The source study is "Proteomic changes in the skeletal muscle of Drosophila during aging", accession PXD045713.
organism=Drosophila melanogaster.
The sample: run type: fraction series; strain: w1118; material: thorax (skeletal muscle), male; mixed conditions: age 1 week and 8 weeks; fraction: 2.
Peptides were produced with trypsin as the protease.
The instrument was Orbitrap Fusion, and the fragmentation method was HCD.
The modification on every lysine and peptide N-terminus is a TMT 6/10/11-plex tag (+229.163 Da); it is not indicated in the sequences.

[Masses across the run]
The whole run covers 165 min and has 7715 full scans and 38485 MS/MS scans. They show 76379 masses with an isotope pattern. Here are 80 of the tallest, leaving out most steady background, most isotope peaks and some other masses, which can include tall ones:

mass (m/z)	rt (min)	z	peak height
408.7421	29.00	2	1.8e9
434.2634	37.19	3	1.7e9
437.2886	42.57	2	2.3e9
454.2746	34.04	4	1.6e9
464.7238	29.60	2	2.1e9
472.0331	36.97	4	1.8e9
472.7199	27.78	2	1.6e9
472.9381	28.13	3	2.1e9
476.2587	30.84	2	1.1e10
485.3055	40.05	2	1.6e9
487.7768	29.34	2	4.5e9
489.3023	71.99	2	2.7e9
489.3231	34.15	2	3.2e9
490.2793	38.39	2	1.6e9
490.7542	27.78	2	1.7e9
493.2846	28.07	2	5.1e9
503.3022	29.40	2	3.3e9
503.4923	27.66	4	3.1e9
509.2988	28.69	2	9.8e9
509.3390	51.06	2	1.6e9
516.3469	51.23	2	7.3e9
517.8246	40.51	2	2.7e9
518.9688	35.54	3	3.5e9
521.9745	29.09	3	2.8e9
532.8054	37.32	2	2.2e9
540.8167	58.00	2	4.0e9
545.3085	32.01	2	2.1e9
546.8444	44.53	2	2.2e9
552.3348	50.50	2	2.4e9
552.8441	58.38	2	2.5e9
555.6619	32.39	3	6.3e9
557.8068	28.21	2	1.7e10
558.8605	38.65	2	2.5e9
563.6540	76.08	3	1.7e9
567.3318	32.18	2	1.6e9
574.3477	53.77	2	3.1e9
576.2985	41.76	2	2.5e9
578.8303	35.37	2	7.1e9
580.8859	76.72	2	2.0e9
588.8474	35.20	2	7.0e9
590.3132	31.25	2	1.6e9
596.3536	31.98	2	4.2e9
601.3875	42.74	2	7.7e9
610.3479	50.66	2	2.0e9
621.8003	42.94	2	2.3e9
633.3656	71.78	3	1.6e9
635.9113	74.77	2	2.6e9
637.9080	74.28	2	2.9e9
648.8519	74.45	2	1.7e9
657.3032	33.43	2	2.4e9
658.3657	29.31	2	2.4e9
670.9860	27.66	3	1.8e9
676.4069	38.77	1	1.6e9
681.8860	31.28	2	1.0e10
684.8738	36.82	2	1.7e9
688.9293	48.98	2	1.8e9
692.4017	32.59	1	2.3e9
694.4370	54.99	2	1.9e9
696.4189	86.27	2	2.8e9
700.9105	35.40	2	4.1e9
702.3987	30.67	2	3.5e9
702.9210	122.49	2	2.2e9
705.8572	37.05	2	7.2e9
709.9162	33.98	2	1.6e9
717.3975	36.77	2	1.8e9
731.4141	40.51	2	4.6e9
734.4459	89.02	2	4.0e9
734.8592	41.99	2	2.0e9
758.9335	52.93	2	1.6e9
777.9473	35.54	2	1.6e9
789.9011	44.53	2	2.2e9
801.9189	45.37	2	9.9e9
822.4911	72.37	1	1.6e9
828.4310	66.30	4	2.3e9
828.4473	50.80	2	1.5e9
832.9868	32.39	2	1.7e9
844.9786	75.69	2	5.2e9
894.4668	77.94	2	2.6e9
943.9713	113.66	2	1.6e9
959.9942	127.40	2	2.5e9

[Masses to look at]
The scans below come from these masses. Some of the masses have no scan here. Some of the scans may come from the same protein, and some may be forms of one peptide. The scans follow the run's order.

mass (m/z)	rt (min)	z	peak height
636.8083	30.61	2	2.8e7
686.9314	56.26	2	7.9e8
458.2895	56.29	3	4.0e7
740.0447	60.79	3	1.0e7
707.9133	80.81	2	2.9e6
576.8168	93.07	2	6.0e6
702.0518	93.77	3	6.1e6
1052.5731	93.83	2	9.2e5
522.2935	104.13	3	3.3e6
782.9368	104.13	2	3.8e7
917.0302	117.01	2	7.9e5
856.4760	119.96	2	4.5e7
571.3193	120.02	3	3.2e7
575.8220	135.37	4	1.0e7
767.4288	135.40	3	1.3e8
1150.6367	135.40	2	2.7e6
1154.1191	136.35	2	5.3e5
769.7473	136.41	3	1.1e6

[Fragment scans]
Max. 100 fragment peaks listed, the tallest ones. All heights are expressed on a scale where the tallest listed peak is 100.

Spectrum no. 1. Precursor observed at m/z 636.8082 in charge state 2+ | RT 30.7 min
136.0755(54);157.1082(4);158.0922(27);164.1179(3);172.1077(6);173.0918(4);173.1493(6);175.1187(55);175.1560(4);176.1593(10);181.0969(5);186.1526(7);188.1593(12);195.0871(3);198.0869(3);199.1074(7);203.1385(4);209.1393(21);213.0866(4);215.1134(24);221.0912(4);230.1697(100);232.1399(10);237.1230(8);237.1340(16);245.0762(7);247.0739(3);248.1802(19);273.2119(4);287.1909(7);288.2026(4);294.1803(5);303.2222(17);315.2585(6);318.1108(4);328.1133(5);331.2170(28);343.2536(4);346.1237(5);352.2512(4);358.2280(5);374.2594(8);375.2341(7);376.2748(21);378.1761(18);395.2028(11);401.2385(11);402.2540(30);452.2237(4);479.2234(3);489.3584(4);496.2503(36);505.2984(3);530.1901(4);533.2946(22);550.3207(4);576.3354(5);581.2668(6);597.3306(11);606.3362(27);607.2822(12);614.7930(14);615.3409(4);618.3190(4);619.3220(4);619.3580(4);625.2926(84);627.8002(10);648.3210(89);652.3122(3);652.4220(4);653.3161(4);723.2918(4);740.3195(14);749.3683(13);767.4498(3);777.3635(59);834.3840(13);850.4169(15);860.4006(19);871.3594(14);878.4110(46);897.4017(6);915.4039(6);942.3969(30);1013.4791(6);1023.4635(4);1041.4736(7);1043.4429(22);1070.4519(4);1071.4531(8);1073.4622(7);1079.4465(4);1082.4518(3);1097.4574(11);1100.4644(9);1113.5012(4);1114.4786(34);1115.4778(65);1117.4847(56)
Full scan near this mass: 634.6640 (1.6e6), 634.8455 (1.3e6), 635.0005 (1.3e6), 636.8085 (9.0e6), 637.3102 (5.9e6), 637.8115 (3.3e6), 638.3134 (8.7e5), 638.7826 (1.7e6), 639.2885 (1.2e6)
Peak identities: imm. Y at 136.0755 | y1-H2O+ at 157.1082 | y1-NH3+ at 158.0922 | y1+ at 175.1187 | y2-NH3+ at 215.1134 | int(YG) at 221.0912 | tag ion at 230.1697 | y2+ at 232.1399 | int(DE) at 245.0762 | int(MD) at 247.0739 | a1+ at 303.2222 | int(AMD) at 318.1108 | int(DET-H2O) at 328.1133 | b1+ at 331.2170 | int(DET) at 346.1237 | a2+ at 374.2594 | y3-NH3+ at 378.1761 | y3+ at 395.2028 | b2+ at 402.2540 | y4-NH3+ at 479.2234 | y4+ at 496.2503 | a3+ at 505.2984 | b3+ at 533.2946 | y5-H2O+ at 607.2822 | y5+ at 625.2926 | prec-H2O++ at 627.8002 | b4+ at 648.3210 | y6-NH3+ at 723.2918 | y6+ at 740.3195 | a5+ at 749.3683 | b5+ at 777.3635 | a6+ at 850.4169 | b6-H2O+ at 860.4006 | y7+ at 871.3594 | b6+ at 878.4110 | y8+ at 942.3969 | a7+ at 1013.4791 | b7-H2O+ at 1023.4635 | b7+ at 1041.4736
Candidates, best first:
1. TAMDETYGR	very strong
Protein: Quaking related 54B, isoform E (qkr54B, A0A0B4KFT9)

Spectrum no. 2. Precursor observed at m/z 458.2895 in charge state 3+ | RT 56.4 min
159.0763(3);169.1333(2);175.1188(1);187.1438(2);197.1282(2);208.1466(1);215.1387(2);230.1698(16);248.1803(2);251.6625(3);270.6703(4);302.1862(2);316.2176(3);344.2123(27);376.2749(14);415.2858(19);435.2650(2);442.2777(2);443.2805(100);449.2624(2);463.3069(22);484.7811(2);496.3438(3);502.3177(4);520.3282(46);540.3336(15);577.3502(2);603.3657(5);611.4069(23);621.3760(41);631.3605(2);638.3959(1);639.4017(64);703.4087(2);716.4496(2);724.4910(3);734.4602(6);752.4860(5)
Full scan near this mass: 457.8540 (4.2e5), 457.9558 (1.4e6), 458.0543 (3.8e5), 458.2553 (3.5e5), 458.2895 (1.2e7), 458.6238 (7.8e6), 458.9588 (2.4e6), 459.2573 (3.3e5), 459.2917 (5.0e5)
Peak identities: int(TG) at 159.0763 | int(VP-CO) at 169.1333 | int(IT-CO) at 187.1438 | int(VP) at 197.1282 | int(IT) at 215.1387 | tag ion at 230.1698 | y3-H2O++ at 251.6625 | y4-H2O++ at 302.1862 | a1+ at 316.2176 | b1+ at 344.2123 | y1+ at 376.2749 | a2+ at 415.2858 | b2+ at 443.2805 | y2+ at 463.3069 | y3-H2O+ at 502.3177 | y3+ at 520.3282 | b3+ at 540.3336 | y4-H2O+ at 603.3657 | a4+ at 611.4069 | y4+ at 621.3760 | b4+ at 639.4017 | y5-H2O+ at 716.4496 | a5+ at 724.4910 | y5+ at 734.4602 | b5+ at 752.4860
Candidates, best first:
1. NVPVITGSK	very strong
Protein: Prohibitin 1 (Phb1, P24156)

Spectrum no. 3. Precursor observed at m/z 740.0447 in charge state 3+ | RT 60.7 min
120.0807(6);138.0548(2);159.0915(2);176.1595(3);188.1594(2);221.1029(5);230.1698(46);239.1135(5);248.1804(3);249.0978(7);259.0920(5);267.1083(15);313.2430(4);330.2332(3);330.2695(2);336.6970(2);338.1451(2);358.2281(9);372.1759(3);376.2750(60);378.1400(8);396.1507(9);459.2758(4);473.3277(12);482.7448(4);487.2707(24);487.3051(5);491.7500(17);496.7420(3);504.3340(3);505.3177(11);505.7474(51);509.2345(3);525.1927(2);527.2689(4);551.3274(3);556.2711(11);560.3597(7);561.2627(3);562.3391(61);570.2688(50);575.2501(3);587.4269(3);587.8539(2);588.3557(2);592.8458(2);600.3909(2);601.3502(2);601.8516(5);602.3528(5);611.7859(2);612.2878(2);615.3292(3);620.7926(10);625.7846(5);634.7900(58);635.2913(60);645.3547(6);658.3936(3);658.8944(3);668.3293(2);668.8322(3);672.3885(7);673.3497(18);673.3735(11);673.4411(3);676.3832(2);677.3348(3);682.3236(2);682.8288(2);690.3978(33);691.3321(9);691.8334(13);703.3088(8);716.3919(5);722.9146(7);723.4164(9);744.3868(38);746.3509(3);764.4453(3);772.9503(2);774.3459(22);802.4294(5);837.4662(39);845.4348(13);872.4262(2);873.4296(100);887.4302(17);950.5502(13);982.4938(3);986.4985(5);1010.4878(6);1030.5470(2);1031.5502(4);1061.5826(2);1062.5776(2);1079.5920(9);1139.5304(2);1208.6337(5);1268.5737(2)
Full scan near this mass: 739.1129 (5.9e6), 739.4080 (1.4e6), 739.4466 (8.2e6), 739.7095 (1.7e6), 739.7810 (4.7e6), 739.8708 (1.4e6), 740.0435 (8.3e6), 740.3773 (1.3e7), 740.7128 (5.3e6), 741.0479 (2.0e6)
Peak identities: imm. F at 120.0807 | imm. W at 159.0915 | tag ion at 230.1698 | int(EH-CO) at 239.1135 | int(EH-H2O) at 249.0978 | int(EE) at 259.0920 | int(EH) at 267.1083 | a1+ at 330.2332 | y4-H2O++ at 336.6970 | int(AEH) at 338.1451 | b1+ at 358.2281 | int(EEL) at 372.1759 | y1+ at 376.2750 | int(EHE-H2O) at 378.1400 | int(EHE) at 396.1507 | a2+ at 459.2758 | b2+ at 487.2707 | y2-H2O+ at 487.3051 | b6-H2O++ at 496.7420 | y2+ at 505.3177 | b6++ at 505.7474 | int(HEEL) at 509.2345 | int(EHEE) at 525.1927 | b7-H2O++ at 561.2627 | y3+ at 562.3391 | b7++ at 570.2688 | b8-H2O++ at 625.7846 | b8++ at 634.7900 | b8++ isotope at 635.2913 | a3+ at 645.3547 | y4-H2O+ at 672.3885 | b3+ at 673.3497 | y4-NH3+ at 673.3735 | b9-H2O++ at 682.3236 | b9-H2O++ isotope at 682.8288 | y4+ at 690.3978 | b9++ at 691.3321 | b9++ isotope at 691.8334 | a4+ at 716.3919 | b4+ at 744.3868 | y5+ at 837.4662 | a5+ at 845.4348 | b5+ at 873.4296 | y6+ at 950.5502 | a6+ at 982.4938 | b6+ at 1010.4878 | y7-H2O+ at 1061.5826 | y7-H2O+ isotope at 1062.5776 | y7+ at 1079.5920 | b7+ at 1139.5304 | y8+ at 1208.6337 | b8+ at 1268.5737
Candidates, best first:
1. QEWAEHEELFQGEK	very strong
Protein: phosphatidate phosphatase (Lpin, Q8SXP0)

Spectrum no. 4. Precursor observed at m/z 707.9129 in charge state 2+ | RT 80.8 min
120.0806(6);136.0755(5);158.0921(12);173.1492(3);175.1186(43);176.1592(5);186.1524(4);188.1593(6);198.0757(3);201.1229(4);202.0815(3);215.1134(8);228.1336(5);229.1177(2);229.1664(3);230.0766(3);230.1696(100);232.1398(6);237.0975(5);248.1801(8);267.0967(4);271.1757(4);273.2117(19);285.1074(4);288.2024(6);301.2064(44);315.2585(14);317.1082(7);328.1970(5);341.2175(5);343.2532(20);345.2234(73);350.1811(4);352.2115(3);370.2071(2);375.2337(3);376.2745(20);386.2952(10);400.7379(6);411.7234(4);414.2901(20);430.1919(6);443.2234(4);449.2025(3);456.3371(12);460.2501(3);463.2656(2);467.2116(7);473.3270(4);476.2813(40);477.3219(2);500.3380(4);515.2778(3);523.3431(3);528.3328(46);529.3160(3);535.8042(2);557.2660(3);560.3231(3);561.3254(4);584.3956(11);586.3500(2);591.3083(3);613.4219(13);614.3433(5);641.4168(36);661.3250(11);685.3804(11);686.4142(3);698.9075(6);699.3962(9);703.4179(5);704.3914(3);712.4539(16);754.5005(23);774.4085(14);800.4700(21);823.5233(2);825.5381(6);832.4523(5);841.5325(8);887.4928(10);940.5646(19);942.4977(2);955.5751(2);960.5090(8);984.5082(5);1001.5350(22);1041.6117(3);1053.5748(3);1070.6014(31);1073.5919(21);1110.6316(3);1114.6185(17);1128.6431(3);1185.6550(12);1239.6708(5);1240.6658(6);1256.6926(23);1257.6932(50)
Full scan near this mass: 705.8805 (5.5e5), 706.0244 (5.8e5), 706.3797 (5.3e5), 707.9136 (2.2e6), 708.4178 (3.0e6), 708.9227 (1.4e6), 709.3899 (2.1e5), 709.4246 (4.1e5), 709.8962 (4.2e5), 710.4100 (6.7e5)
Peak identities: y1-NH3+ at 158.0921 | y1+ at 175.1186 | int(LS) at 201.1229 | int(SN) at 202.0815 | y2-NH3+ at 215.1134 | int(IN) at 228.1336 | int(DL) at 229.1177 | int(ND) at 230.0766 | tag ion at 230.1696 | y2+ at 232.1398 | a1+ at 273.2117 | b1+ at 301.2064 | int(SND) at 317.1082 | y3-NH3+ at 328.1970 | int(INI) at 341.2175 | y3+ at 345.2234 | a2+ at 386.2952 | b2+ at 414.2901 | int(LSND) at 430.1919 | y4-NH3+ at 443.2234 | y4+ at 460.2501 | a3+ at 500.3380 | b3+ at 528.3328 | y5-NH3+ at 557.2660 | a4+ at 613.4219 | b4+ at 641.4168 | y6+ at 661.3250 | prec-H2O++ at 698.9075 | prec-NH3++ at 699.3962 | b5+ at 754.5005 | y7+ at 774.4085 | b6-H2O+ at 823.5233 | b6+ at 841.5325 | y8+ at 887.4928 | b7+ at 955.5751 | y9-NH3+ at 984.5082 | y9+ at 1001.5350 | b8-NH3+ at 1053.5748 | b8+ at 1070.6014 | y10+ at 1114.6185
Candidates, best first:
1. AINILSNDLGR	very strong
Protein: LD17001p (rdog, Q961D3)

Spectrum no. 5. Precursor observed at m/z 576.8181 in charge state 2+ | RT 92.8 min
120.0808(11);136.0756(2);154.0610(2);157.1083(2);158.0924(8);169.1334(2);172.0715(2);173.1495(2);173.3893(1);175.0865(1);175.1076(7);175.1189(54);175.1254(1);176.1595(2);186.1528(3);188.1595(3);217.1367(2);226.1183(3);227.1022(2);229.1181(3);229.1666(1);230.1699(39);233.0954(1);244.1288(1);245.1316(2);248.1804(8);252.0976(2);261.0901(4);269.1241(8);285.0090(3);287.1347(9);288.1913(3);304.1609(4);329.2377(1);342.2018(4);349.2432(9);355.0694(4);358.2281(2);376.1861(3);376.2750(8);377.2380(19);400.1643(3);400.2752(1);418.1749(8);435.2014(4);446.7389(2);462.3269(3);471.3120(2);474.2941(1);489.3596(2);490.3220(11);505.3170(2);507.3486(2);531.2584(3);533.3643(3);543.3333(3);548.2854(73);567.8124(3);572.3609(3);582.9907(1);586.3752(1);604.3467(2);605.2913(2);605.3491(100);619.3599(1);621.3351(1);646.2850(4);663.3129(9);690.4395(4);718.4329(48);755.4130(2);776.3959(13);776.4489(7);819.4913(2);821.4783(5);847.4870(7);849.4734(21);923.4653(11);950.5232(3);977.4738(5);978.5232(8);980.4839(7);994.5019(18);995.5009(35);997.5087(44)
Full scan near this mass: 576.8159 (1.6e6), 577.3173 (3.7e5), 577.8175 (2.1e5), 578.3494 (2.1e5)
Peak identities: imm. F at 120.0808 | y1-H2O+ at 157.1083 | y1-NH3+ at 158.0924 | y1+ at 175.1189 | int(LM-CO) at 217.1367 | int(LD) at 229.1181 | tag ion at 230.1699 | int(ME-CO) at 233.0954 | int(LM) at 245.1316 | int(ME) at 261.0901 | y2-NH3+ at 287.1347 | y2+ at 304.1609 | int(LDL) at 342.2018 | a1+ at 349.2432 | b1+ at 377.2380 | y3-NH3+ at 418.1749 | y3+ at 435.2014 | a2+ at 462.3269 | b2+ at 490.3220 | y4-NH3+ at 531.2584 | y4+ at 548.2854 | prec-H2O++ at 567.8124 | b3+ at 605.3491 | y5-NH3+ at 646.2850 | y5+ at 663.3129 | a4+ at 690.4395 | b4+ at 718.4329 | y6+ at 776.3959 | a5+ at 821.4783 | b5+ at 849.4734 | a6+ at 950.5232 | b6+ at 978.5232
Candidates, best first:
1. FLDLMER	very strong
Protein: RNA-binding protein 4F (Rnp4F, Q9W4D2)

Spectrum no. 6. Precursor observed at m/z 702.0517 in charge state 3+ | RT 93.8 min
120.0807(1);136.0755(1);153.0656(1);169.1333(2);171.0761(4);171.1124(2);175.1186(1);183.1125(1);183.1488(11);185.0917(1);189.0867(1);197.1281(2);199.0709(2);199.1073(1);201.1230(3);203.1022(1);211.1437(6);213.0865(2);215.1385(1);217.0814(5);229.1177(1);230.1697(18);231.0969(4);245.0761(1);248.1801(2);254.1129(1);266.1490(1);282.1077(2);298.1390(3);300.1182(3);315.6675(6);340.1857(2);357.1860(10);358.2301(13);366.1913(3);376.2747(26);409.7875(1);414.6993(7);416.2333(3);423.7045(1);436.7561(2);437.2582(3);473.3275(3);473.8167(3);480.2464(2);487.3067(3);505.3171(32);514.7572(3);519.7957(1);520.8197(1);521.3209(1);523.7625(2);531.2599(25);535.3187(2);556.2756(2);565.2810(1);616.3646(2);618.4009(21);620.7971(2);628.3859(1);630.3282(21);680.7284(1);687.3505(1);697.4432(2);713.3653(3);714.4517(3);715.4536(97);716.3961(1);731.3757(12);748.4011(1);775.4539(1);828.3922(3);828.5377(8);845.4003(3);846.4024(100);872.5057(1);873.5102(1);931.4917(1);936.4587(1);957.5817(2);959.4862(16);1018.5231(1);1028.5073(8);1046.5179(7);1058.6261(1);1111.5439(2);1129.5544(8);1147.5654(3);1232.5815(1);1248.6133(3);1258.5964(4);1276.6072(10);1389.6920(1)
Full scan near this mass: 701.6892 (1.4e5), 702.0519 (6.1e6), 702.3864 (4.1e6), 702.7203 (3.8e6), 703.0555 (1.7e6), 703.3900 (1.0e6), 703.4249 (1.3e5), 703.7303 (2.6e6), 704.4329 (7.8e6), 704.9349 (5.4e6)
Peak identities: int(ST-H2O) at 171.0761 | int(VT-H2O) at 183.1125 | int(LP-CO) at 183.1488 | int(ST) at 189.0867 | int(TD-H2O) at 199.0709 | int(VT) at 201.1230 | int(TE-CO) at 203.1022 | int(LP) at 211.1437 | int(TE-H2O) at 213.0865 | int(TD) at 217.0814 | int(DL) at 229.1177 | tag ion at 230.1697 | int(TE) at 231.0969 | int(ED) at 245.0761 | int(ELP) at 340.1857 | y4++ at 358.2301 | y1+ at 376.2747 | b2+ at 416.2333 | y2-H2O+ at 487.3067 | y2+ at 505.3171 | b3+ at 531.2599 | y3+ at 618.4009 | b4+ at 630.3282 | y4-H2O+ at 697.4432 | b5-H2O+ at 713.3653 | y4+ at 715.4536 | b5+ at 731.3757 | b6-H2O+ at 828.3922 | y5+ at 828.5377 | b6+ at 846.4024 | a7+ at 931.4917 | y6+ at 957.5817 | b7+ at 959.4862 | a8+ at 1018.5231 | b8-H2O+ at 1028.5073 | b8+ at 1046.5179 | y7+ at 1058.6261 | b9-H2O+ at 1129.5544 | b9+ at 1147.5654 | a10+ at 1248.6133 | b10-H2O+ at 1258.5964 | b10+ at 1276.6072 | b11+ at 1389.6920
Candidates, best first:
1. GEDVTDLSTELPLEK	very strong
Protein: Uncharacterized protein, isoform D (CG15655, Q9W2L7)

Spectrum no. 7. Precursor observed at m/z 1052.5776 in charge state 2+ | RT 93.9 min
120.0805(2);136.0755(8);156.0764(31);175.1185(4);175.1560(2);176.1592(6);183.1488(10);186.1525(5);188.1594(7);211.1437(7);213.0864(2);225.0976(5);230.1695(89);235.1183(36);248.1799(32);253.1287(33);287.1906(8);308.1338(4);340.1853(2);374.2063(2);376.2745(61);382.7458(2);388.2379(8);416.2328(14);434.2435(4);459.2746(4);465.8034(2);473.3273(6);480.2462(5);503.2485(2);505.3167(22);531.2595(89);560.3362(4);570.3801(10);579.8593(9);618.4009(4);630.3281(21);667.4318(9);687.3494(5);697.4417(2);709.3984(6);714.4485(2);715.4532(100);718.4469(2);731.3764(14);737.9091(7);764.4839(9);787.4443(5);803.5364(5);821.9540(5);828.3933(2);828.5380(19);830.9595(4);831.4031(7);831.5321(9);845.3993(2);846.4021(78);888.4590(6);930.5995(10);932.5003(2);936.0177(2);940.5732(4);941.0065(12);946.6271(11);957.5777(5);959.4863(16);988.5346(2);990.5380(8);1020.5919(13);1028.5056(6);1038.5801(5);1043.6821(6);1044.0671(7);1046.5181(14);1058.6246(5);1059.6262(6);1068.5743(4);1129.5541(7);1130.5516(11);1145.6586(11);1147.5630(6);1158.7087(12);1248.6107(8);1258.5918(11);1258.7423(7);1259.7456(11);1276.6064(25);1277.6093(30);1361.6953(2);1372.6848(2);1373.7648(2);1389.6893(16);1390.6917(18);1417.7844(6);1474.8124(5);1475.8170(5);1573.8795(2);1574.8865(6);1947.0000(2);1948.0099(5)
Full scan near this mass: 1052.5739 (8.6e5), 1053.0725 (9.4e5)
The same neutral mass as scan 6, in a different charge state and at about the same time. Shared peaks include scan 6's b11+, y1+, y2+, y3+, y4+, y5+, y6+ and y7+.
Peak identities: int(LP-CO) at 183.1488 | int(LP) at 211.1437 | tag ion at 230.1695 | b1+ at 287.1906 | int(ELP) at 340.1853 | y1+ at 376.2745 | a2+ at 388.2379 | b2+ at 416.2328 | y2+ at 505.3167 | b3+ at 531.2595 | y3+ at 618.4009 | b4+ at 630.3281 | y4-H2O+ at 697.4417 | y4+ at 715.4532 | b5+ at 731.3764 | y11++ at 737.9091 | y12++ at 787.4443 | b6-H2O+ at 828.3933 | y5+ at 828.5380 | b6+ at 846.4021 | y6+ at 957.5777 | b7+ at 959.4863 | b8-H2O+ at 1028.5056 | prec-NH3++ at 1044.0671 | b8+ at 1046.5181 | y7+ at 1058.6246 | y7+ isotope at 1059.6262 | b9-H2O+ at 1129.5541 | y8+ at 1145.6586 | b9+ at 1147.5630 | a10+ at 1248.6107 | b10-H2O+ at 1258.5918 | y9+ at 1258.7423 | b10+ at 1276.6064 | b10+ isotope at 1277.6093 | a11+ at 1361.6953 | y10+ at 1373.7648 | b11+ at 1389.6893 | b11+ isotope at 1390.6917 | y11+ at 1474.8124 | y11+ isotope at 1475.8170 | y12+ at 1573.8795
Candidates, best first:
1. GEDVTDLSTELPLEK	very strong
Protein: Uncharacterized protein, isoform D (CG15655, Q9W2L7)

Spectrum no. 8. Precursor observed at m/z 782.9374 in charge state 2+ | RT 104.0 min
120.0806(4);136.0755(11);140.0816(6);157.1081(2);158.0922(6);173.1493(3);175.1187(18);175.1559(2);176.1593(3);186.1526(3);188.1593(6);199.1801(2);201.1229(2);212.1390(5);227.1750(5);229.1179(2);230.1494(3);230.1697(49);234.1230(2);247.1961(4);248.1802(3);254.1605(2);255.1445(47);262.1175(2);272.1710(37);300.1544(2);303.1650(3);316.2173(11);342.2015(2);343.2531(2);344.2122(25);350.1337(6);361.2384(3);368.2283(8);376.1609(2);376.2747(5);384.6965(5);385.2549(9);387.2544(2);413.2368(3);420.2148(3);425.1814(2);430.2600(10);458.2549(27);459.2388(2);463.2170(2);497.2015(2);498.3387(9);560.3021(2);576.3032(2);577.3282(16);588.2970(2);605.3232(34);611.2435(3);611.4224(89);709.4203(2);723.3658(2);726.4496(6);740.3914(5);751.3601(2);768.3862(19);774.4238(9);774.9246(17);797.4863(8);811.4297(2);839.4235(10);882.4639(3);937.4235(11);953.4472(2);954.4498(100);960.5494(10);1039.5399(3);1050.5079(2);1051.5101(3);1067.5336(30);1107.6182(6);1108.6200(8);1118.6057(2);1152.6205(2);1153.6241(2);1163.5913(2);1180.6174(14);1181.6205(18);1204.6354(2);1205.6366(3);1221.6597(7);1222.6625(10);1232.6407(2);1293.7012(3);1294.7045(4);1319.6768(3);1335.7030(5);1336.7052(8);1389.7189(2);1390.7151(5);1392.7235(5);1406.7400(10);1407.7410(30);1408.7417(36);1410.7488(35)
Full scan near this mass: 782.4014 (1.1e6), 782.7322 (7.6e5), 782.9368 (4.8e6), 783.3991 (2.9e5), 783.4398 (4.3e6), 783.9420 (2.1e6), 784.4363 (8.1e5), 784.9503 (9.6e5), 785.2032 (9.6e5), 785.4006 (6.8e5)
Peak identities: imm. F at 120.0806 | imm. Y at 136.0755 | y1-H2O+ at 157.1081 | y1-NH3+ at 158.0922 | y1+ at 175.1187 | int(IL-CO) at 199.1801 | int(DI-CO) at 201.1229 | int(IL) at 227.1750 | int(DI) at 229.1179 | tag ion at 230.1697 | int(NF-CO) at 234.1230 | y2-H2O+ at 254.1605 | y2-NH3+ at 255.1445 | int(NF) at 262.1175 | y2+ at 272.1710 | int(ADI) at 300.1544 | a1+ at 316.2173 | int(DIL) at 342.2015 | b1+ at 344.2122 | int(YAD) at 350.1337 | y3-NH3+ at 368.2283 | y3+ at 385.2549 | int(ADIL) at 413.2368 | int(NFY) at 425.1814 | a2+ at 430.2600 | b2+ at 458.2549 | int(YADI) at 463.2170 | int(FYAD) at 497.2015 | y4+ at 498.3387 | a3+ at 577.3282 | b3-NH3+ at 588.2970 | b3+ at 605.3232 | y5+ at 611.4224 | y6-NH3+ at 709.4203 | y6+ at 726.4496 | a4+ at 740.3914 | b4-NH3+ at 751.3601 | b4+ at 768.3862 | prec-NH3++ at 774.4238 | y7+ at 797.4863 | a5+ at 811.4297 | b5+ at 839.4235 | b6-NH3+ at 937.4235 | b6+ at 954.4498 | y8+ at 960.5494 | a7+ at 1039.5399 | b7-NH3+ at 1050.5079 | b7-NH3+ isotope at 1051.5101 | b7+ at 1067.5336 | y9+ at 1107.6182 | y9+ isotope at 1108.6200 | a8+ at 1152.6205 | a8+ isotope at 1153.6241 | b8-NH3+ at 1163.5913 | b8+ at 1180.6174 | b8+ isotope at 1181.6205 | y10-NH3+ at 1204.6354 | y10-NH3+ isotope at 1205.6366 | y10+ at 1221.6597 | y10+ isotope at 1222.6625 | b9+ at 1293.7012 | b9+ isotope at 1294.7045
Candidates, best first:
1. NNFYADILLPR	very strong
Protein: IP06473p (Dmel\CG14130, Q9VTP1)

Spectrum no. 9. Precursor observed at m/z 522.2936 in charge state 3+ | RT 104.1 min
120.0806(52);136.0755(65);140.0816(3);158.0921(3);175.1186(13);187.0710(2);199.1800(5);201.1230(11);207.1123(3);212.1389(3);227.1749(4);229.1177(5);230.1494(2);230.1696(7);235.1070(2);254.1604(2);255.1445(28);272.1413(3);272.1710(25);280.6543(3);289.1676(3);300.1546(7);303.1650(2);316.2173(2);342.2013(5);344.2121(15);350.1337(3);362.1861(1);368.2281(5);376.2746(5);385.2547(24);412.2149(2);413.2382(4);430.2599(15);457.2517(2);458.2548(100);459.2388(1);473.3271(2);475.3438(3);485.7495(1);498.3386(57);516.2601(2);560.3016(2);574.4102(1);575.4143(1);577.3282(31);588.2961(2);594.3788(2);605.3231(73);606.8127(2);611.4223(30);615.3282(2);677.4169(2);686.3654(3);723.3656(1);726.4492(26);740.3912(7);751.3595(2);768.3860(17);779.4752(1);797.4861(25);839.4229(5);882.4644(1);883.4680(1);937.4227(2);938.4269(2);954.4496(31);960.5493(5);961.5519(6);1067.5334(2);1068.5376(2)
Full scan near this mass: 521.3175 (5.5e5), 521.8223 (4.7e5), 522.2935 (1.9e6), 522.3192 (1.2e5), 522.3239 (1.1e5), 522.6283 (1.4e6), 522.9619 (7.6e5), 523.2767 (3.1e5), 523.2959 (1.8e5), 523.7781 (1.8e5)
Same neutral mass as scan 8, in a different charge state and at about the same time. Recurring here: scan 8's y1+, y2+, y3+, y4+, y5+, y6+, y7+ and y8+.
Peak identities: imm. F at 120.0806 | imm. Y at 136.0755 | y1-NH3+ at 158.0921 | y1+ at 175.1186 | int(AD) at 187.0710 | int(IL-CO) at 199.1800 | int(DI-CO) at 201.1230 | int(YA-CO) at 207.1123 | int(IL) at 227.1749 | int(DI) at 229.1177 | tag ion at 230.1696 | int(YA) at 235.1070 | y2-H2O+ at 254.1604 | y2-NH3+ at 255.1445 | y2+ at 272.1710 | int(ADI) at 300.1546 | a1+ at 316.2173 | int(DIL) at 342.2013 | b1+ at 344.2121 | int(YAD) at 350.1337 | y3-NH3+ at 368.2281 | y3+ at 385.2547 | int(ADIL) at 413.2382 | a2+ at 430.2599 | b2+ at 458.2548 | y4+ at 498.3386 | a3+ at 577.3282 | b3-NH3+ at 588.2961 | b3+ at 605.3231 | y5+ at 611.4223 | y6+ at 726.4492 | a4+ at 740.3912 | b4-NH3+ at 751.3595 | b4+ at 768.3860 | y7-H2O+ at 779.4752 | y7+ at 797.4861 | b5+ at 839.4229 | b6-NH3+ at 937.4227 | b6-NH3+ isotope at 938.4269 | b6+ at 954.4496 | y8+ at 960.5493 | y8+ isotope at 961.5519 | b7+ at 1067.5334 | b7+ isotope at 1068.5376
Candidates, best first:
1. NNFYADILLPR	very strong
Protein: IP06473p (Dmel\CG14130, Q9VTP1)

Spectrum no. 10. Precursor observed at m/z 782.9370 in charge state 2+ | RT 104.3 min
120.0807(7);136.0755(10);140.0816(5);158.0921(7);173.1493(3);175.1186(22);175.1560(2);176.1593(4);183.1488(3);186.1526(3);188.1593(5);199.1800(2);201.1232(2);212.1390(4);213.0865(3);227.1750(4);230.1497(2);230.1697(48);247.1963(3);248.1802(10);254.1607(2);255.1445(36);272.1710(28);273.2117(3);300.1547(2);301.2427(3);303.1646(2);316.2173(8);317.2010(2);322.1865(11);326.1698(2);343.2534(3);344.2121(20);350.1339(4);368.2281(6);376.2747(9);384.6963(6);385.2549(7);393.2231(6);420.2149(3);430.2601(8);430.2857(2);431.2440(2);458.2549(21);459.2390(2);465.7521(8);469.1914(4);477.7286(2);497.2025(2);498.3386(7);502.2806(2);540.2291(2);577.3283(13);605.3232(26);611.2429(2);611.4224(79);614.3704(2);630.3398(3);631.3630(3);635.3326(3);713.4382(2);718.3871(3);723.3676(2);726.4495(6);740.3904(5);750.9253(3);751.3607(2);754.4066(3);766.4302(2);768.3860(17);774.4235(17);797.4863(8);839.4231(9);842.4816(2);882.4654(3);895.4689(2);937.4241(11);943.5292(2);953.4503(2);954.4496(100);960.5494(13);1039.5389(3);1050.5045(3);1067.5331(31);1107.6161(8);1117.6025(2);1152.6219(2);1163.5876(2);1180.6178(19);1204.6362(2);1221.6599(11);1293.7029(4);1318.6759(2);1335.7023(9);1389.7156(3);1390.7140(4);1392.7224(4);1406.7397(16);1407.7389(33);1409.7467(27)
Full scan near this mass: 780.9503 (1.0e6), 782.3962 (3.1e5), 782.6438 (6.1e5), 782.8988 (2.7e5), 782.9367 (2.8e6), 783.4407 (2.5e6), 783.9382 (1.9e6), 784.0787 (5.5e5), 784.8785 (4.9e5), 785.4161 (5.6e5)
Same neutral mass as scan 9, at another charge and at about the same time. Recurring here: scan 9's y1+, y2+, y3+, y4+, y5+, y6+, y7+ and y8+.
Peak identities: imm. F at 120.0807 | imm. Y at 136.0755 | y1-NH3+ at 158.0921 | y1+ at 175.1186 | int(IL-CO) at 199.1800 | int(IL) at 227.1750 | tag ion at 230.1697 | y2-H2O+ at 254.1607 | y2-NH3+ at 255.1445 | y2+ at 272.1710 | int(ADI) at 300.1547 | a1+ at 316.2173 | b1+ at 344.2121 | int(YAD) at 350.1339 | y3-NH3+ at 368.2281 | y3+ at 385.2549 | a2+ at 430.2601 | b2+ at 458.2549 | int(FYAD) at 497.2025 | y4+ at 498.3386 | a3+ at 577.3283 | b3+ at 605.3232 | y5+ at 611.4224 | y6+ at 726.4495 | a4+ at 740.3904 | b4-NH3+ at 751.3607 | b4+ at 768.3860 | prec-NH3++ at 774.4235 | y7+ at 797.4863 | b5+ at 839.4231 | b6-NH3+ at 937.4241 | y8-NH3+ at 943.5292 | b6+ at 954.4496 | y8+ at 960.5494 | a7+ at 1039.5389 | b7-NH3+ at 1050.5045 | b7+ at 1067.5331 | y9+ at 1107.6161 | a8+ at 1152.6219 | b8-NH3+ at 1163.5876 | b8+ at 1180.6178 | y10-NH3+ at 1204.6362 | y10+ at 1221.6599 | b9+ at 1293.7029
Candidates, best first:
1. NNFYADILLPR	very strong
Protein: IP06473p (Dmel\CG14130, Q9VTP1)

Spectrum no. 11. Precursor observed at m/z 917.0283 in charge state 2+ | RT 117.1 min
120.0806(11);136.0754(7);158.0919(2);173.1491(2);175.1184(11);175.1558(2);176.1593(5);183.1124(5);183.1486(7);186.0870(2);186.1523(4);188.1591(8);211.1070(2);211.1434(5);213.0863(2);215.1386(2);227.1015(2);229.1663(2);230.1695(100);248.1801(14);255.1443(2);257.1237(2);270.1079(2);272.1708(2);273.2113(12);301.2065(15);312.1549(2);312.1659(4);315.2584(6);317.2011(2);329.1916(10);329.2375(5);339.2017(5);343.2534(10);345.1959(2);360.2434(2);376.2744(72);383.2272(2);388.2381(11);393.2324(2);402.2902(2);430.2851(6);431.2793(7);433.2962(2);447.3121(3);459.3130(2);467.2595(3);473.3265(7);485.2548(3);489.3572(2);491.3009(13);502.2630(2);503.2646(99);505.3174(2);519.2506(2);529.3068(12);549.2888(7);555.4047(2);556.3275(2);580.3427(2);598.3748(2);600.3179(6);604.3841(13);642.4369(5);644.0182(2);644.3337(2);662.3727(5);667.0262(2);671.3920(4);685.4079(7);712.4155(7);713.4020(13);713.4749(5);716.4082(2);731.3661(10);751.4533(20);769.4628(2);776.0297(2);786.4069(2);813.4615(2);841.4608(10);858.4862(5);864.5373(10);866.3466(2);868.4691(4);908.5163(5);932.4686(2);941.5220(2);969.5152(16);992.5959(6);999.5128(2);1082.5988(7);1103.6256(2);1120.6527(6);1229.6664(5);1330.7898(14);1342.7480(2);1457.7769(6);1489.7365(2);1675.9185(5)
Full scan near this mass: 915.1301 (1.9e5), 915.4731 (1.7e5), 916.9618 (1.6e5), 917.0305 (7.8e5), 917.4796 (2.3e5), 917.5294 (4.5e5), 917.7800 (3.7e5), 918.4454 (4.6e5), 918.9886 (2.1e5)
Peak identities: imm. F at 120.0806 | int(PI-CO) at 183.1486 | int(PI) at 211.1434 | int(DP) at 213.0863 | tag ion at 230.1695 | int(QQ) at 257.1237 | a1+ at 273.2113 | b1+ at 301.2065 | int(PIQ) at 339.2017 | a2+ at 360.2434 | y1+ at 376.2744 | b2+ at 388.2381 | int(PIQQ) at 467.2595 | b3-H2O+ at 485.2548 | y2+ at 491.3009 | b3+ at 503.2646 | int(PIQQL) at 580.3427 | b4+ at 600.3179 | y3+ at 604.3841 | a5+ at 685.4079 | b5+ at 713.4020 | y4+ at 751.4533 | a6+ at 813.4615 | b6+ at 841.4608 | y5+ at 864.5373 | prec-NH3++ at 908.5163 | a7+ at 941.5220 | b7+ at 969.5152 | y6+ at 992.5959 | b8+ at 1082.5988 | y7-NH3+ at 1103.6256 | y7+ at 1120.6527 | b9+ at 1229.6664 | y9+ at 1330.7898 | b10+ at 1342.7480 | b11+ at 1457.7769
Candidates, best first:
1. ASDPIQQLFLDK	very strong
Protein: ATP synthase-coupling factor 6, mitochondrial (ATPsynCF6, Q24407)

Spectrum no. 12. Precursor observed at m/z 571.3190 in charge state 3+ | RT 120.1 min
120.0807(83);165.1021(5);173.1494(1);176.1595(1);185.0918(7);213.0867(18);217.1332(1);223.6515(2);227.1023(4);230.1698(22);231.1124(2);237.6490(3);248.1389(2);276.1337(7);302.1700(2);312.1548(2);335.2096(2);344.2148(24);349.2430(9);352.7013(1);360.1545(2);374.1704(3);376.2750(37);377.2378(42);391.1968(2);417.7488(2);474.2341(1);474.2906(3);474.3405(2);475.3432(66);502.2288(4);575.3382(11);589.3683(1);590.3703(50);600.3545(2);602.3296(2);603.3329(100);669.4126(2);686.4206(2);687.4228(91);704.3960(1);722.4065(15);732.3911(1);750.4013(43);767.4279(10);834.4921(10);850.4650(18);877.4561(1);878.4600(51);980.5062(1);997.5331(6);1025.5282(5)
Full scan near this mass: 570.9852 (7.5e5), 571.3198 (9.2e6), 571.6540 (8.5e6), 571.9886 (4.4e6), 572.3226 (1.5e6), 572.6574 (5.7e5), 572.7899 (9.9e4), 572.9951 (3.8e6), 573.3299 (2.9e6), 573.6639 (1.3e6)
Peak identities: imm. F at 120.0807 | int(PD-CO) at 185.0918 | int(PD) at 213.0867 | int(PE) at 227.1023 | tag ion at 230.1698 | int(FQ-CO) at 248.1389 | int(FQ) at 276.1337 | int(PDV) at 312.1548 | y4-H2O++ at 335.2096 | y4++ at 344.2148 | a1+ at 349.2430 | int(FPD) at 360.1545 | int(PEF) at 374.1704 | y1+ at 376.2750 | b1+ at 377.2378 | y5++ at 417.7488 | b2+ at 474.2906 | y2+ at 475.3432 | int(PEFQ) at 502.2288 | a3+ at 575.3382 | y3+ at 590.3703 | b3+ at 603.3329 | y4-H2O+ at 669.4126 | y4+ at 687.4228 | a4+ at 722.4065 | b4-H2O+ at 732.3911 | b4+ at 750.4013 | y5+ at 834.4921 | a5+ at 850.4650 | b5+ at 878.4600 | a6+ at 997.5331 | b6+ at 1025.5282
Candidates, best first:
1. FPEFQFPDVK	very strong
Protein: ATP synthase-coupling factor 6, mitochondrial (ATPsynCF6, Q24407)

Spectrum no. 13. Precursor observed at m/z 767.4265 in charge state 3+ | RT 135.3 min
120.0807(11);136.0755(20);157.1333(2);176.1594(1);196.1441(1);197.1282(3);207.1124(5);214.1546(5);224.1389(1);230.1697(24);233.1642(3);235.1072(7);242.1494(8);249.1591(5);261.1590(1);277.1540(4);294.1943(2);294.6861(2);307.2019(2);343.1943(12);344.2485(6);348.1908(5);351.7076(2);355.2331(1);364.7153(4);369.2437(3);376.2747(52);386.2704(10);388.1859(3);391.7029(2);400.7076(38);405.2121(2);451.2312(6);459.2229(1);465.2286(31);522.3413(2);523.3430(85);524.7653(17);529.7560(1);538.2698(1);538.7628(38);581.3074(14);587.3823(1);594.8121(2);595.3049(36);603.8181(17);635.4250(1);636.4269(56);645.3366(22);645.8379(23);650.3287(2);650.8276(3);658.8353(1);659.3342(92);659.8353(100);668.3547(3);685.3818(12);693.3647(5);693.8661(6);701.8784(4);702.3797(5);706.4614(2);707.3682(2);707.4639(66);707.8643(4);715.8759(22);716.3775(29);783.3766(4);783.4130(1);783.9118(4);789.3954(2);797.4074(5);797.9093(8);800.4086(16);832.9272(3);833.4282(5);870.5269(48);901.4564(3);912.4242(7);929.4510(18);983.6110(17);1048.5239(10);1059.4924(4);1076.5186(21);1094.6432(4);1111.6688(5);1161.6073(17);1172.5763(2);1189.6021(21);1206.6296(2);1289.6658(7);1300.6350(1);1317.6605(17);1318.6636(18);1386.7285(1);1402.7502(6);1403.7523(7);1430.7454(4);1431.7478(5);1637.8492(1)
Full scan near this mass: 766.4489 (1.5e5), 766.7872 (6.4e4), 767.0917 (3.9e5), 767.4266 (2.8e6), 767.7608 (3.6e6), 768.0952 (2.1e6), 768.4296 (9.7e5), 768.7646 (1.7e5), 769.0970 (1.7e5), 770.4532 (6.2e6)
Peak identities: imm. F at 120.0807 | imm. Y at 136.0755 | int(YA-CO) at 207.1124 | int(LQ-CO) at 214.1546 | tag ion at 230.1697 | int(FL-CO) at 233.1642 | int(YA) at 235.1072 | int(LQ) at 242.1494 | int(LY-CO) at 249.1591 | int(FL) at 261.1590 | int(LY) at 277.1540 | b4++ at 343.1943 | int(LYA) at 348.1908 | int(LQL) at 355.2331 | y1+ at 376.2747 | b1+ at 386.2704 | b5-H2O++ at 391.7029 | b5++ at 400.7076 | int(QLY) at 405.2121 | b6++ at 465.2286 | y2+ at 523.3430 | b7-H2O++ at 529.7560 | b7++ at 538.7628 | b8++ at 595.3049 | y3+ at 636.4269 | b9-H2O++ at 650.3287 | b9-H2O++ isotope at 650.8276 | b9++ at 659.3342 | b9++ isotope at 659.8353 | b4-NH3+ at 668.3547 | b4+ at 685.3818 | b10-NH3++ at 707.3682 | y4+ at 707.4639 | b10-NH3++ isotope at 707.8643 | b10++ at 715.8759 | b10++ isotope at 716.3775 | b5-NH3+ at 783.3766 | b11++ at 797.4074 | b11++ isotope at 797.9093 | b5+ at 800.4086 | b12++ at 832.9272 | b12++ isotope at 833.4282 | y5+ at 870.5269 | a6+ at 901.4564 | b6-NH3+ at 912.4242 | b6+ at 929.4510 | y6+ at 983.6110 | a7+ at 1048.5239 | b7-NH3+ at 1059.4924 | b7+ at 1076.5186 | y7-NH3+ at 1094.6432 | y7+ at 1111.6688 | a8+ at 1161.6073 | b8-NH3+ at 1172.5763 | b8+ at 1189.6021 | a9+ at 1289.6658 | b9-NH3+ at 1300.6350 | b9+ at 1317.6605 | b9+ isotope at 1318.6636 | a10+ at 1402.7502 | a10+ isotope at 1403.7523 | b10+ at 1430.7454 | b10+ isotope at 1431.7478
Candidates, best first:
1. RPSDDEFLQLYALFK	very strong
Protein: Acyl-CoA-binding protein homolog (Acbp2, P42281)

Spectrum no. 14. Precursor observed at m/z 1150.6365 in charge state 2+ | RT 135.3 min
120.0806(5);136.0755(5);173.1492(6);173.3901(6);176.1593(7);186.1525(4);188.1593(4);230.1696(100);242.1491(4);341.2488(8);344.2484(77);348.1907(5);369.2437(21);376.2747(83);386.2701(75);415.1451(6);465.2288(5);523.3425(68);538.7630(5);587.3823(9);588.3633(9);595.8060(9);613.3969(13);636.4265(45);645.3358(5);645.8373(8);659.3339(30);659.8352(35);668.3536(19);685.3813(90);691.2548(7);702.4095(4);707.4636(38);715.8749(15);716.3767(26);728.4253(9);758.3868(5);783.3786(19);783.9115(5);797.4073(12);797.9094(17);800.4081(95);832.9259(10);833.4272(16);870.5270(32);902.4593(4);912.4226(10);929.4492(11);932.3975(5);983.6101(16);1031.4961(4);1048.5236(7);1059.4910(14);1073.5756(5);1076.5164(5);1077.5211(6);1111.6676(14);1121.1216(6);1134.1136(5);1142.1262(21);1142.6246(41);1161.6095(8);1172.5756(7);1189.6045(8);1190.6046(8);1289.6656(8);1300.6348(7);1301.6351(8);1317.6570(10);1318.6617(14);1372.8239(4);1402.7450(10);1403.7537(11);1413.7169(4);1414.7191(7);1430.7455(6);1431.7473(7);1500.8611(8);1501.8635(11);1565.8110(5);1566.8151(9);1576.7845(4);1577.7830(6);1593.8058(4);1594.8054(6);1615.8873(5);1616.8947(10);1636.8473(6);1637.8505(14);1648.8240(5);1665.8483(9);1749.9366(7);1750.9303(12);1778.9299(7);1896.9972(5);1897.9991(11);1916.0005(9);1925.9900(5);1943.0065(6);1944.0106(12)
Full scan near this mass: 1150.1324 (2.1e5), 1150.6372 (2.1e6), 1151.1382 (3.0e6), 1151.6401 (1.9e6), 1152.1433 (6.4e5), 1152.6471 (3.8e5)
The same neutral mass as scan 13, in a different charge state and at about the same time. Shared peaks include that scan's b12++, y1+, y2+, y3+, y4+, y5+, y6+ and y7+.
Peak identities: imm. F at 120.0806 | imm. Y at 136.0755 | tag ion at 230.1696 | int(LQ) at 242.1491 | int(LYA) at 348.1907 | y1+ at 376.2747 | b1+ at 386.2701 | int(PSDD) at 415.1451 | y2+ at 523.3425 | b7++ at 538.7630 | y3+ at 636.4265 | b9++ at 659.3339 | b9++ isotope at 659.8352 | b4-NH3+ at 668.3536 | b4+ at 685.3813 | int(PSDDEF) at 691.2548 | y4+ at 707.4636 | b10++ at 715.8749 | b5-NH3+ at 783.3786 | b11++ at 797.4073 | b11++ isotope at 797.9094 | b5+ at 800.4081 | b12++ at 832.9259 | b12++ isotope at 833.4272 | y5+ at 870.5270 | b6-NH3+ at 912.4226 | b6+ at 929.4492 | y6+ at 983.6101 | a7+ at 1048.5236 | b7-NH3+ at 1059.4910 | b7+ at 1076.5164 | b7+ isotope at 1077.5211 | y7+ at 1111.6676 | prec-NH3++ at 1142.1262 | prec-NH3++ isotope at 1142.6246 | a8+ at 1161.6095 | b8-NH3+ at 1172.5756 | b8+ at 1189.6045 | b8+ isotope at 1190.6046 | a9+ at 1289.6656 | b9-NH3+ at 1300.6348 | b9-NH3+ isotope at 1301.6351 | b9+ at 1317.6570 | b9+ isotope at 1318.6617 | a10+ at 1402.7450 | a10+ isotope at 1403.7537 | b10-NH3+ at 1413.7169 | b10-NH3+ isotope at 1414.7191 | b10+ at 1430.7455 | b10+ isotope at 1431.7473 | y10+ at 1500.8611 | y10+ isotope at 1501.8635 | a11+ at 1565.8110 | b11-NH3+ at 1576.7845 | b11-NH3+ isotope at 1577.7830 | b11+ at 1593.8058 | b11+ isotope at 1594.8054 | y11+ at 1615.8873 | y11+ isotope at 1616.8947 | y14-H2O+ at 1896.9972 | y14-H2O+ isotope at 1897.9991
Candidates, best first:
1. RPSDDEFLQLYALFK	very strong
Protein: Acyl-CoA-binding protein homolog (Acbp2, P42281)

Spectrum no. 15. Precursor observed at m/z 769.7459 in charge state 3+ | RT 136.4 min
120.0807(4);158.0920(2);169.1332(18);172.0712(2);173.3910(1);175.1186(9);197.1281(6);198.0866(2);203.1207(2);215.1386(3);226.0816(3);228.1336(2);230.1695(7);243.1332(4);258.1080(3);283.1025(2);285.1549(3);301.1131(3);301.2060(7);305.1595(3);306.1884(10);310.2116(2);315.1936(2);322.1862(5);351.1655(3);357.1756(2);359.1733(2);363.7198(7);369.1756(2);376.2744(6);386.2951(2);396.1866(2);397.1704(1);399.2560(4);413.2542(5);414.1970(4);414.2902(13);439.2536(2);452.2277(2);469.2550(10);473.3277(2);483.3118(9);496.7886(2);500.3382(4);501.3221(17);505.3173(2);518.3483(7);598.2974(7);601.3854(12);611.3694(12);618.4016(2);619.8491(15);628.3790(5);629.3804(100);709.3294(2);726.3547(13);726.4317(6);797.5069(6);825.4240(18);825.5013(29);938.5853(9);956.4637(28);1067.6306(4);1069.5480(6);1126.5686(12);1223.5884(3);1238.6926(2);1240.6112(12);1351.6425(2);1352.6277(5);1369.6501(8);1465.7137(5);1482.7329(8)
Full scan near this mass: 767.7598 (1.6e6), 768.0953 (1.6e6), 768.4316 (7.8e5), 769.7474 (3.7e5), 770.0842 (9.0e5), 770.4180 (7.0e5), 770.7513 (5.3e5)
Peak identities: imm. F at 120.0807 | y1-NH3+ at 158.0920 | int(PV-CO) at 169.1332 | int(NG) at 172.0712 | y1+ at 175.1186 | int(PV) at 197.1281 | int(LE-CO) at 215.1386 | int(VQ) at 228.1336 | tag ion at 230.1695 | int(LE) at 243.1332 | int(QE) at 258.1080 | int(ENG-H2O) at 283.1025 | int(NGL) at 285.1549 | int(ENG) at 301.1131 | b1+ at 301.2060 | y2-NH3+ at 305.1595 | int(PVL) at 310.2116 | y2+ at 322.1862 | int(LEN) at 357.1756 | int(MVQ) at 359.1733 | a2+ at 386.2951 | int(LENG) at 414.1970 | b2+ at 414.2902 | int(PVLE) at 439.2536 | y3-NH3+ at 452.2277 | y3+ at 469.2550 | a3+ at 473.3277 | b3-H2O+ at 483.3118 | b3+ at 501.3221 | y4+ at 598.2974 | a4+ at 601.3854 | b4-H2O+ at 611.3694 | b4+ at 629.3804 | y5-NH3+ at 709.3294 | y5+ at 726.3547 | b5+ at 726.4317 | a6+ at 797.5069 | y6+ at 825.4240 | b6+ at 825.5013 | b7+ at 938.5853 | y7+ at 956.4637 | b8+ at 1067.6306 | y8+ at 1069.5480 | y9+ at 1126.5686 | y10-NH3+ at 1223.5884 | b10+ at 1238.6926 | y10+ at 1240.6112 | y11-H2O+ at 1351.6425 | y11-NH3+ at 1352.6277 | y11+ at 1369.6501 | y12-NH3+ at 1465.7137 | y12+ at 1482.7329
Candidates, best first:
1. ALSQPVLENGLMVQEFFR	very strong
Protein: RNA-binding protein 4F (Rnp4F, Q9W4D2)

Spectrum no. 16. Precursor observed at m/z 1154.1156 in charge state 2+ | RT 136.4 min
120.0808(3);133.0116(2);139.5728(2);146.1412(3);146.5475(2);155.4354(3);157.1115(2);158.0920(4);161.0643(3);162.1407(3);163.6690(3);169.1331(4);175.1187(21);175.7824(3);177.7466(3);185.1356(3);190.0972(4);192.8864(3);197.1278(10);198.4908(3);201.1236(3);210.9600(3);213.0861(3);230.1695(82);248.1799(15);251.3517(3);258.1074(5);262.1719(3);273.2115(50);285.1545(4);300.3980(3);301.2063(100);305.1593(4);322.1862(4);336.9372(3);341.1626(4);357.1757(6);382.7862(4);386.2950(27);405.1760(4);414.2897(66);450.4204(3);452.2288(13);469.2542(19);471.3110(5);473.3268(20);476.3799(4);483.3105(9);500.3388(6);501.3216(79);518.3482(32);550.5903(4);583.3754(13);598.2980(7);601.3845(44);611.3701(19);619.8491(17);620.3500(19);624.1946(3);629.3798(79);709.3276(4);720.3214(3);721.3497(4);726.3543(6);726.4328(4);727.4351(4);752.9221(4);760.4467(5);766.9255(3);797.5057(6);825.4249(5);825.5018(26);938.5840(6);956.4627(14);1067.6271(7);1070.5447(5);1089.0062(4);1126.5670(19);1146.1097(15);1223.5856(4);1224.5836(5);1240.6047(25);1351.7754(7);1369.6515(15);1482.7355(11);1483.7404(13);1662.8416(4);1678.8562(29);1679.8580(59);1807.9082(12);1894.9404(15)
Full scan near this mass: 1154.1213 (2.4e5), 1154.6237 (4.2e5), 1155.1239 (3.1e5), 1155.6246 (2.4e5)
Same neutral mass as scan 15, in a different charge state and at about the same time. Recurring here: that scan's y4+, y5+, y6+, y7+, y9+, y10+, y11+ and y12+.
Peak identities: imm. F at 120.0808 | y1-NH3+ at 158.0920 | int(PV-CO) at 169.1331 | y1+ at 175.1187 | int(PV) at 197.1278 | int(LS) at 201.1236 | tag ion at 230.1695 | int(QE) at 258.1074 | a1+ at 273.2115 | int(NGL) at 285.1545 | b1+ at 301.2063 | y2-NH3+ at 305.1593 | y2+ at 322.1862 | int(LEN) at 357.1757 | a2+ at 386.2950 | int(QEF) at 405.1760 | b2+ at 414.2897 | y3-NH3+ at 452.2288 | y3+ at 469.2542 | a3+ at 473.3268 | b3-H2O+ at 483.3105 | b3+ at 501.3216 | y4+ at 598.2980 | a4+ at 601.3845 | b4-H2O+ at 611.3701 | b4+ at 629.3798 | y5-NH3+ at 709.3276 | y5+ at 726.3543 | b5+ at 726.4328 | a6+ at 797.5057 | y6+ at 825.4249 | b6+ at 825.5018 | b7+ at 938.5840 | y7+ at 956.4627 | b8+ at 1067.6271 | y9+ at 1126.5670 | y10-NH3+ at 1223.5856 | y10-NH3+ isotope at 1224.5836 | y10+ at 1240.6047 | b11+ at 1351.7754 | y11+ at 1369.6515 | y12+ at 1482.7355 | y12+ isotope at 1483.7404 | y14+ at 1678.8562
Candidates, best first:
1. ALSQPVLENGLMVQEFFR	very strong
Protein: RNA-binding protein 4F (Rnp4F, Q9W4D2)

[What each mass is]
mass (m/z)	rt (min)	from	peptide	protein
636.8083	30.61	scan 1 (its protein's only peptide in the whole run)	TAMDETYGR	qkr54B (rests on one peptide)
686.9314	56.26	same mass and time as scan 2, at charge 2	NVPVITGSK	Phb1
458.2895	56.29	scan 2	NVPVITGSK	Phb1
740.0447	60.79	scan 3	QEWAEHEELFQGEK	Lpin
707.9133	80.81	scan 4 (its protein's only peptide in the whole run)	AINILSNDLGR	rdog (rests on one peptide)
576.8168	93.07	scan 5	FLDLMER	Rnp4F
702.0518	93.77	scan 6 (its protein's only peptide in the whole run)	GEDVTDLSTELPLEK	Uncharacterized protein, isoform D (Q9W2L7) (rests on one peptide)
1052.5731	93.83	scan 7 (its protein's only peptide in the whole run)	GEDVTDLSTELPLEK	Uncharacterized protein, isoform D (Q9W2L7) (rests on one peptide)
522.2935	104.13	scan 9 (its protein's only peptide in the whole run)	NNFYADILLPR	IP06473p (Q9VTP1) (rests on one peptide)
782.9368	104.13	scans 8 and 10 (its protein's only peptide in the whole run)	NNFYADILLPR	IP06473p (Q9VTP1) (rests on one peptide)
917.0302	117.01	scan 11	ASDPIQQLFLDK	ATPsynCF6
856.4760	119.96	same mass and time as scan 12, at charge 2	FPEFQFPDVK	ATPsynCF6
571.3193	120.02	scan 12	FPEFQFPDVK	ATPsynCF6
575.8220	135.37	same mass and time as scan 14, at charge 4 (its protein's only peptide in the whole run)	RPSDDEFLQLYALFK	Acbp2 (rests on one peptide)
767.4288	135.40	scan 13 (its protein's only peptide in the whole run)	RPSDDEFLQLYALFK	Acbp2 (rests on one peptide)
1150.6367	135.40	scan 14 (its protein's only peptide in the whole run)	RPSDDEFLQLYALFK	Acbp2 (rests on one peptide)
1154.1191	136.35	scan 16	ALSQPVLENGLMVQEFFR	Rnp4F
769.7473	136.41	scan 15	ALSQPVLENGLMVQEFFR	Rnp4F

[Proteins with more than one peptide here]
- Scans 5, 15 and 16: 2 peptides of RNA-binding protein 4F (Rnp4F, Q9W4D2). These scans cover residues 440-446 and 584-601 of its 941 residues.
- Scans 11 and 12: 2 peptides of ATP synthase-coupling factor 6, mitochondrial (ATPsynCF6, Q24407). These scans cover residues 31-42 and 88-97 of its 106 residues.